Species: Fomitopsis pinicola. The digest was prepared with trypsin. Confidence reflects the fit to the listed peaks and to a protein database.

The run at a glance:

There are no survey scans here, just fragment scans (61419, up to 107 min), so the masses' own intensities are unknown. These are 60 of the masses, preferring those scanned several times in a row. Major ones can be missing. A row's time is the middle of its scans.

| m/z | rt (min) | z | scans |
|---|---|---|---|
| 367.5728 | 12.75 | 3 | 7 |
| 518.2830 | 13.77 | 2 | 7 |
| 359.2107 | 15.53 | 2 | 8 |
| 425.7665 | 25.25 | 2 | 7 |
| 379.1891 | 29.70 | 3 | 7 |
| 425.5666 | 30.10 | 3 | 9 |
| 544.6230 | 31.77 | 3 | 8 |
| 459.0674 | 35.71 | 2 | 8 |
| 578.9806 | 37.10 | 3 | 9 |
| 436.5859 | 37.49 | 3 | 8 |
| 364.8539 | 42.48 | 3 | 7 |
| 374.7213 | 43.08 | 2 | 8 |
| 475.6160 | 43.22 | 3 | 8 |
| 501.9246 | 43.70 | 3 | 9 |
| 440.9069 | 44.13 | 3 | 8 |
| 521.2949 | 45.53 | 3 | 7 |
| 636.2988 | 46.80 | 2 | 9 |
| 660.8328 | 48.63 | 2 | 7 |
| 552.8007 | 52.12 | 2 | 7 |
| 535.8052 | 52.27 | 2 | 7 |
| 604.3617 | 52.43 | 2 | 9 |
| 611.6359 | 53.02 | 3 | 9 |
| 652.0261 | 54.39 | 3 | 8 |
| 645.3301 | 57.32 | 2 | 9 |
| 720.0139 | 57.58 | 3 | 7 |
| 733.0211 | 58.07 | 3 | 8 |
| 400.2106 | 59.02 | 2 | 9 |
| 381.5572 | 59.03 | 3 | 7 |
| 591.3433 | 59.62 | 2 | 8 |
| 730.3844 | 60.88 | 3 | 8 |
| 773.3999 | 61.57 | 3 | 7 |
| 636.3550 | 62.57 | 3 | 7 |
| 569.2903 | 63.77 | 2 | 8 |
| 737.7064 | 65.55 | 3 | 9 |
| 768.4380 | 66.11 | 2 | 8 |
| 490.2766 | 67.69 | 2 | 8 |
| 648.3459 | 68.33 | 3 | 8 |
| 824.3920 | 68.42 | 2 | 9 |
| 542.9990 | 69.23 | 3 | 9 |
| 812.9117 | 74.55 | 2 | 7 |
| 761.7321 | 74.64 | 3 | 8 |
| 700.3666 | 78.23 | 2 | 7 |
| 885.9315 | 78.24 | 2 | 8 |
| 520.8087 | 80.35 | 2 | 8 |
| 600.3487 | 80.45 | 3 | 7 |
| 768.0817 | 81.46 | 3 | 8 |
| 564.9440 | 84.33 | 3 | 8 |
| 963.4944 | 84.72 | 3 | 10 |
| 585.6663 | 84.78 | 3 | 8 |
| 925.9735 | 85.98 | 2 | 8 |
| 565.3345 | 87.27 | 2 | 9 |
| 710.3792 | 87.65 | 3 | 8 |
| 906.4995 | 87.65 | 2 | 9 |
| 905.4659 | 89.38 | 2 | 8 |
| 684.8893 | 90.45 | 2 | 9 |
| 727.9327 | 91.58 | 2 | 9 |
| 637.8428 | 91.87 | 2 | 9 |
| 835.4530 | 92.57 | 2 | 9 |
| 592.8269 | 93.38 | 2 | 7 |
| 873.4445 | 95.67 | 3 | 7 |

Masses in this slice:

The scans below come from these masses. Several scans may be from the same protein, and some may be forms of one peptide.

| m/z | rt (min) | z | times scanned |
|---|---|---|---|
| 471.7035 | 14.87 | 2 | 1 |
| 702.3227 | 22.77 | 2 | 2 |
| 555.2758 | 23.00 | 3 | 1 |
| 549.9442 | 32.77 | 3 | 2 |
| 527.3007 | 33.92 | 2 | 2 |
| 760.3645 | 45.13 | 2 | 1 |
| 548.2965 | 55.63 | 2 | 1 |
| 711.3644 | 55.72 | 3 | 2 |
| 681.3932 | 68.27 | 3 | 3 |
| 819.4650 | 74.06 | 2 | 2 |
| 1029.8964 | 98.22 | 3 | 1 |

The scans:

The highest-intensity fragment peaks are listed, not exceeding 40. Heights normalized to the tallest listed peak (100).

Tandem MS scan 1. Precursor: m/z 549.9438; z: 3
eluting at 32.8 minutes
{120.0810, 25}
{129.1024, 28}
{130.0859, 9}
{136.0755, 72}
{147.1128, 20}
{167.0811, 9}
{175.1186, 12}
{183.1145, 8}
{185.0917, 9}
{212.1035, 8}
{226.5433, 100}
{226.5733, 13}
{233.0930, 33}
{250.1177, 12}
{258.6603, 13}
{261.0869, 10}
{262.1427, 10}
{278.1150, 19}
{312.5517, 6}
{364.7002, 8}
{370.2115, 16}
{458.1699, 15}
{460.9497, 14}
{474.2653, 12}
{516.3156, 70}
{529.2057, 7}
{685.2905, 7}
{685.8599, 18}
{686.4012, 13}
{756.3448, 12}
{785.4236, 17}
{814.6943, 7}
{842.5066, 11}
Peak identities:
136.0755 immonium Y
516.3156 y5
129.1024 y1-H2O
147.1128 y1
278.1150 b2
685.8599 y15^2
370.2115 internal PGSK
458.1699 internal PGGMD
258.6603 y5^2
250.1177 a2
842.5066 y9
261.0869 b2-NH3
130.0859 y1-NH3
212.1035 internal PGG
529.2057 internal PGGMDA
Candidates, best first: {"YNPGGMDAGVAVPGSKK": "90%"}
Protein: Succinyl-CoA:3-ketoacid-coenzyme A transferase (FOMPIDRAFT_158854, S8EPL1, Fomitopsis schrenkii)

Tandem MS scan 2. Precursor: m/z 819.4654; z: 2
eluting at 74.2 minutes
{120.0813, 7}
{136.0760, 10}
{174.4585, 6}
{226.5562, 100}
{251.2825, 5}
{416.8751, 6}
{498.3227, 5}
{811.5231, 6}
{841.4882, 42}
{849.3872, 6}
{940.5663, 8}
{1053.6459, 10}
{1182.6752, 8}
Peak identities:
841.4882 y8
1053.6459 y10
1182.6752 y11
940.5663 y9
Candidates, best first: {"GEVGIELVPQGTLVAR": "45%", "GEVGIEIVPQGTLVAR": "45%"}
These differ only by I and L, which have the same mass.
Protein: Succinyl-CoA:3-ketoacid-coenzyme A transferase (FOMPIDRAFT_158854, S8EPL1, Fomitopsis schrenkii)

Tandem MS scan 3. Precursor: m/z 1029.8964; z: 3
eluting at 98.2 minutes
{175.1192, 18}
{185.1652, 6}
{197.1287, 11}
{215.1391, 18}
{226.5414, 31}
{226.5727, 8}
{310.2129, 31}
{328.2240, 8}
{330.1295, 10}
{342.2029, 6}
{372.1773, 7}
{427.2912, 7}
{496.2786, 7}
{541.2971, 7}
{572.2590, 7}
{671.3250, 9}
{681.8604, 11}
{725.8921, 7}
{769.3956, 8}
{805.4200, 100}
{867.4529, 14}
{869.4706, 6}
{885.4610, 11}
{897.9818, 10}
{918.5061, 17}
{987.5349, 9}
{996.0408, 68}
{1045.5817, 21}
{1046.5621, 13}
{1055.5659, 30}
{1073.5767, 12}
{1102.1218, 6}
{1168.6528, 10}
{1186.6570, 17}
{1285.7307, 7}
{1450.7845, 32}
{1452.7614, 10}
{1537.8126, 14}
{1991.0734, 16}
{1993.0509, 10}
Peak identities:
805.4200 y7
996.0408 y19^2
1450.7845 y13
310.2129 b3-H2O
1055.5659 y9
1045.5817 y20^2
175.1192 y1
215.1391 b2
918.5061 y8
1991.0734 y19
1537.8126 y14
867.4529 b8-H2O
885.4610 b8
197.1287 b2-H2O
330.1295 internal EAE
897.9818 y17^2
1168.6528 y10
987.5349 y19-NH3^2
328.2240 b3
725.8921 y13^2
541.2971 internal PVGSLS
372.1773 internal EEI
427.2912 b4
342.2029 internal IVE
869.4706 y16^2
1102.1218 y21^2
Candidates, best first: {"LTIVEAEEIVPVGSLSPNAIHIPGVYVDR": "99%"}
Protein: Succinyl-CoA:3-ketoacid-coenzyme A transferase (FOMPIDRAFT_158854, S8EPL1, Fomitopsis schrenkii)

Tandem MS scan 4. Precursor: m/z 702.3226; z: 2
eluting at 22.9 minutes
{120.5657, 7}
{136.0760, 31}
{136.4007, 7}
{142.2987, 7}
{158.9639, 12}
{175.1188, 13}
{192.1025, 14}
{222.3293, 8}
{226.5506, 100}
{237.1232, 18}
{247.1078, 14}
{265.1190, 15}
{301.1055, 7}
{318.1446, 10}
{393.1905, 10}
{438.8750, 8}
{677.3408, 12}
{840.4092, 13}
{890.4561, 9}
Peak identities:
136.0760 immonium Y
237.1232 a2
265.1190 b2
247.1078 b2-H2O
840.4092 y7
175.1188 y1
677.3408 y6
318.1446 b3-H2O
393.1905 y3
Candidates, best first: {"YTANNYNAVM[+15.9949]AR": "90%"}
Protein: Succinyl-CoA:3-ketoacid-coenzyme A transferase (FOMPIDRAFT_158854, S8EPL1, Fomitopsis schrenkii)

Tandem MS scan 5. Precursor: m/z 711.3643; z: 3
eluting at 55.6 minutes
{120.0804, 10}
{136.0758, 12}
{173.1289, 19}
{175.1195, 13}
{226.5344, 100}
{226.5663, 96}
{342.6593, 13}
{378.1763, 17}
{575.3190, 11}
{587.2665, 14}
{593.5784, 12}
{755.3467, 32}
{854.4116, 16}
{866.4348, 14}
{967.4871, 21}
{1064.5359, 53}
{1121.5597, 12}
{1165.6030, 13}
Peak identities:
1064.5359 y10
755.3467 b8
967.4871 b10
378.1763 b8^2
854.4116 b9
587.2665 b6
866.4348 y8
175.1195 y1
1165.6030 b12
342.6593 b7^2
136.0758 immonium Y
575.3190 y5
Candidates, best first: {"AHASGYPAVLTPTGAYTAVER": "99%"}
Protein: Succinyl-CoA:3-ketoacid-coenzyme A transferase (FOMPIDRAFT_158854, S8EPL1, Fomitopsis schrenkii)

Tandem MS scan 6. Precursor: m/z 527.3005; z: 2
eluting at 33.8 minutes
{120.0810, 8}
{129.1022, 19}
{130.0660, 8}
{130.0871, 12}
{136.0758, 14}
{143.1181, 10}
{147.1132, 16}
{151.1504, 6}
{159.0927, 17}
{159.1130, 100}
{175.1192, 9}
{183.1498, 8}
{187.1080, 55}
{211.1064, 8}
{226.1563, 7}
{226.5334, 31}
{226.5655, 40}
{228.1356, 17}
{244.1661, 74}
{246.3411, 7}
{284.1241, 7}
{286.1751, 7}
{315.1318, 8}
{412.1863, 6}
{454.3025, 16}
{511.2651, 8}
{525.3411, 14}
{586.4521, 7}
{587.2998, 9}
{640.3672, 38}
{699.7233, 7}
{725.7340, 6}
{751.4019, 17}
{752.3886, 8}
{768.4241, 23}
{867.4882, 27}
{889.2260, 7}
Peak identities:
159.1130 a2
244.1661 y2
187.1080 b2
640.3672 y6
867.4882 y8
768.4241 y7
129.1022 y1-H2O
751.4019 y7-NH3
228.1356 internal VQ
147.1132 y1
454.3025 y4
525.3411 y5
130.0871 y1-NH3
315.1318 internal QDA
226.1563 y2-H2O
284.1241 internal DAP
286.1751 b3
412.1863 internal QDAP
Candidates, best first: {"SVVQDAPIPK": "99%"}
Protein: Succinyl-CoA:3-ketoacid-coenzyme A transferase (FOMPIDRAFT_158854, S8EPL1, Fomitopsis schrenkii)

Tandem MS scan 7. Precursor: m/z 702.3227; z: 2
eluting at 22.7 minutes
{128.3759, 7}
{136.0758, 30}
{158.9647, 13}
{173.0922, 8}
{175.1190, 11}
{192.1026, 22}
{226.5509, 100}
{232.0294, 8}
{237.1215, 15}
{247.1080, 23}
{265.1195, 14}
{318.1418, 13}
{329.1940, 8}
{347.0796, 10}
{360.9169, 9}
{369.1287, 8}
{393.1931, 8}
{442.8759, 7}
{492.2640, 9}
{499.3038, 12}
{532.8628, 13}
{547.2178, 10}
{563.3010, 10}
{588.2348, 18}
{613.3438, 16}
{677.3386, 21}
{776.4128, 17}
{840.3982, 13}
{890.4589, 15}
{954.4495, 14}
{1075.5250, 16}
Same precursor as scan 4 and at about the same time. Shared peaks include that scan's b2, y1, y3, y6 and y7.
Peak identities:
136.0758 immonium Y
247.1080 b2-H2O
677.3386 y6
776.4128 y7-CH4SO
613.3438 y6-CH4SO
1075.5250 y10-CH4SO
237.1215 a2
265.1195 b2
954.4495 y8
840.3982 y7
318.1418 b3-H2O
499.3038 y5-CH4SO
175.1190 y1
547.2178 b5-NH3
563.3010 y5
492.2640 y4
329.1940 y3-CH4SO
393.1931 y3
Candidates, best first: {"YTANNYNAVM[+15.9949]AR": "99%"}
Protein: Succinyl-CoA:3-ketoacid-coenzyme A transferase (FOMPIDRAFT_158854, S8EPL1, Fomitopsis schrenkii)

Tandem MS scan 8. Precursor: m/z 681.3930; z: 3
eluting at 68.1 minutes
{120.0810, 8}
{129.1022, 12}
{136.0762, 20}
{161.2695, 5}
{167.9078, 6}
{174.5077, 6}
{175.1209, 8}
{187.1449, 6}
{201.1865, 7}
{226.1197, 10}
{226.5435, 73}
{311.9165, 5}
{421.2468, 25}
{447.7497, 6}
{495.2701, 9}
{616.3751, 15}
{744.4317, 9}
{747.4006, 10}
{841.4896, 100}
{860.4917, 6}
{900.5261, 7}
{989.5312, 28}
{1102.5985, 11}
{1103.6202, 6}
Peak identities:
841.4896 y8
989.5312 b9
421.2468 y8^2
136.0762 immonium Y
616.3751 y6
1102.5985 b10
747.4006 b7
226.1197 internal PQ
495.2701 b9^2
744.4317 y7
175.1209 y1
860.4917 b8
Candidates, best first: {"YLKGEVGIELVPQGTLVAR": "90%"}
Protein: Succinyl-CoA:3-ketoacid-coenzyme A transferase (FOMPIDRAFT_158854, S8EPL1, Fomitopsis schrenkii)

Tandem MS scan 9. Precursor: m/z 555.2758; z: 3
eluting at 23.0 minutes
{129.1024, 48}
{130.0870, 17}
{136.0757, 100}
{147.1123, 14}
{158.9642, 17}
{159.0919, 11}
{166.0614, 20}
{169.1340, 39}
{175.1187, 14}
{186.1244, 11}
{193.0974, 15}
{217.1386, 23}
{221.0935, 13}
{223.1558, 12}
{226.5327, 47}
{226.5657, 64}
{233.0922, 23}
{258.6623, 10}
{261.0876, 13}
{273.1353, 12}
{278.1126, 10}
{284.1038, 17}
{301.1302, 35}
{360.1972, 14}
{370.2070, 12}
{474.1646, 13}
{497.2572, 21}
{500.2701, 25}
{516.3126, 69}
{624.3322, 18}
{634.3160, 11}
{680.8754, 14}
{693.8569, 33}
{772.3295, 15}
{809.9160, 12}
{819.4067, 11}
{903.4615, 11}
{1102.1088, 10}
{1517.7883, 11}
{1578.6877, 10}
Relative to scan 1, the neutral mass is about 16.00 Da heavier. Recurring here: scan 1's b2, y1, y5 and y5^2. Moved by the same mass, divided by the ion's charge: scan 1's y15^2 to 693.8569.
Peak identities:
136.0757 immonium Y
516.3126 y5
129.1024 y1-H2O
693.8569 y15^2
130.0870 y1-NH3
147.1123 y1
474.1646 internal PGGM[+15.9949]D
261.0876 b2-NH3
370.2070 internal PGSK
278.1126 b2
258.6623 y5^2
Candidates, best first: {"YNPGGM[+15.9949]DAGVAVPGSKK": "60%", "another sequence or form": "40%"}
Protein: Succinyl-CoA:3-ketoacid-coenzyme A transferase (FOMPIDRAFT_158854, S8EPL1, Fomitopsis schrenkii), if the peptide is right

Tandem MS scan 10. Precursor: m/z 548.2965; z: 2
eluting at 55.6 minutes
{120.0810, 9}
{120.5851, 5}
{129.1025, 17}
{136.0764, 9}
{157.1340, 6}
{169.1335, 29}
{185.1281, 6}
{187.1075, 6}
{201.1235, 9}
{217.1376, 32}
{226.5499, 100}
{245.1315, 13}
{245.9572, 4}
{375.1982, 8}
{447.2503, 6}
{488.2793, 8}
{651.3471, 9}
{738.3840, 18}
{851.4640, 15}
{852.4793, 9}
Peak identities:
217.1376 a2
738.3840 y7
129.1025 y1-H2O
851.4640 y8
245.1315 b2
651.3471 y6
136.0764 immonium Y
375.1982 y4
488.2793 y5
Candidates, best first: {"LMISYLGGNK": "99%"}
Protein: Succinyl-CoA:3-ketoacid-coenzyme A transferase (FOMPIDRAFT_158854, S8EPL1, Fomitopsis schrenkii)

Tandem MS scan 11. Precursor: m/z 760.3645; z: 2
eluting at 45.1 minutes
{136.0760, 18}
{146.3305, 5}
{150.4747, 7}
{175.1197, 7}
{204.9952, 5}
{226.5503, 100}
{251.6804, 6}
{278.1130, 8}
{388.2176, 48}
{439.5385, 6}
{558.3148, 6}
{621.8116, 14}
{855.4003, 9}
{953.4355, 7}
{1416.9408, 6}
Relative to scan 1, the neutral mass is about 128.10 Da lighter. The peaks in common include scan 1's b2. Moved by the same mass, divided by the ion's charge: that scan's y5 to 388.2176 (y4 here), y15^2 to 621.8116 (y14^2 here).
Peak identities:
388.2176 y4
136.0760 immonium Y
621.8116 y14^2
278.1130 b2
558.3148 y6
Candidates, best first: {"YNPGGMDAGVAVPGSK": "60%", "another sequence or form": "40%"}
Protein: Succinyl-CoA:3-ketoacid-coenzyme A transferase (FOMPIDRAFT_158854, S8EPL1, Fomitopsis schrenkii), if the peptide is right

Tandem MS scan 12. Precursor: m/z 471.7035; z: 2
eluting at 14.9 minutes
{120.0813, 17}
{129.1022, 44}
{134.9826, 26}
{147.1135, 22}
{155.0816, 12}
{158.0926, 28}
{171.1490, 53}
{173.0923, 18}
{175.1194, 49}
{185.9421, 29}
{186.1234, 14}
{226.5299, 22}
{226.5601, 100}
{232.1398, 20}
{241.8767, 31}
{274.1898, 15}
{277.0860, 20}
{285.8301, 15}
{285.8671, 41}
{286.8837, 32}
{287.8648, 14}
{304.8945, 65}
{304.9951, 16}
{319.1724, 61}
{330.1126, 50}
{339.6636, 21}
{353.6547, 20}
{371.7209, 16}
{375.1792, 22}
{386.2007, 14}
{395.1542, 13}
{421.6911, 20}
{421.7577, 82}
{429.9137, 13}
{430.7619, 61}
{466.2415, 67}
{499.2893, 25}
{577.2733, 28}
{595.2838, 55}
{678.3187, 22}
Peak identities:
466.2415 y4
319.1724 y3
595.2838 y5
330.1126 b3-H2O
175.1194 y1
577.2733 y5-H2O
158.0926 y1-NH3
678.3187 y6-CH4SO
232.1398 y2
173.0923 a2
120.0813 immonium F
Candidates, best first: {"EAM[+15.9949]EFSGR": "99%"}
Protein: Succinyl-CoA:3-ketoacid-coenzyme A transferase (FOMPIDRAFT_158854, S8EPL1, Fomitopsis schrenkii)

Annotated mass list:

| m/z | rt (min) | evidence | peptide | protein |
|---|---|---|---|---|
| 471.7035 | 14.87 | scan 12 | EAM[+15.9949]EFSGR | Succinyl-CoA:3-ketoacid-coenzyme A transferase (S8EPL1) |
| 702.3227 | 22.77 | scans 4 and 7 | YTANNYNAVM[+15.9949]AR | Succinyl-CoA:3-ketoacid-coenzyme A transferase (S8EPL1) |
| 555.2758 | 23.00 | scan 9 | YNPGGM[+15.9949]DAGVAVPGSKK (uncertain) | Succinyl-CoA:3-ketoacid-coenzyme A transferase (S8EPL1), if the peptide is right |
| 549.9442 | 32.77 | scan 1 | YNPGGMDAGVAVPGSKK | Succinyl-CoA:3-ketoacid-coenzyme A transferase (S8EPL1) |
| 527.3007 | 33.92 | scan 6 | SVVQDAPIPK | Succinyl-CoA:3-ketoacid-coenzyme A transferase (S8EPL1) |
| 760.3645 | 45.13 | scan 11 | YNPGGMDAGVAVPGSK (uncertain) | Succinyl-CoA:3-ketoacid-coenzyme A transferase (S8EPL1), if the peptide is right |
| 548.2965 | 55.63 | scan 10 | LMISYLGGNK | Succinyl-CoA:3-ketoacid-coenzyme A transferase (S8EPL1) |
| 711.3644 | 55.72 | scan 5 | AHASGYPAVLTPTGAYTAVER | Succinyl-CoA:3-ketoacid-coenzyme A transferase (S8EPL1) |
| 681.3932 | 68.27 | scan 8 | YLKGEVGIELVPQGTLVAR | Succinyl-CoA:3-ketoacid-coenzyme A transferase (S8EPL1) |
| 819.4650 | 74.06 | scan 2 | GEVGIELVPQGTLVAR (I or L uncertain) | Succinyl-CoA:3-ketoacid-coenzyme A transferase (S8EPL1) |
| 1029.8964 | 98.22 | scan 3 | LTIVEAEEIVPVGSLSPNAIHIPGVYVDR | Succinyl-CoA:3-ketoacid-coenzyme A transferase (S8EPL1) |

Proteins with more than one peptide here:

- Scans 1, 2, 3, 4, 5, 6, 7, 8, 10 and 12: 9 peptides of Succinyl-CoA:3-ketoacid-coenzyme A transferase (FOMPIDRAFT_158854, S8EPL1, Fomitopsis schrenkii). These scans cover residues 31-40, 114-123, 129-147, 150-170, 177-201, 231-242 and 246-274 of its 527 residues. Scans 9 and 11 may belong here too.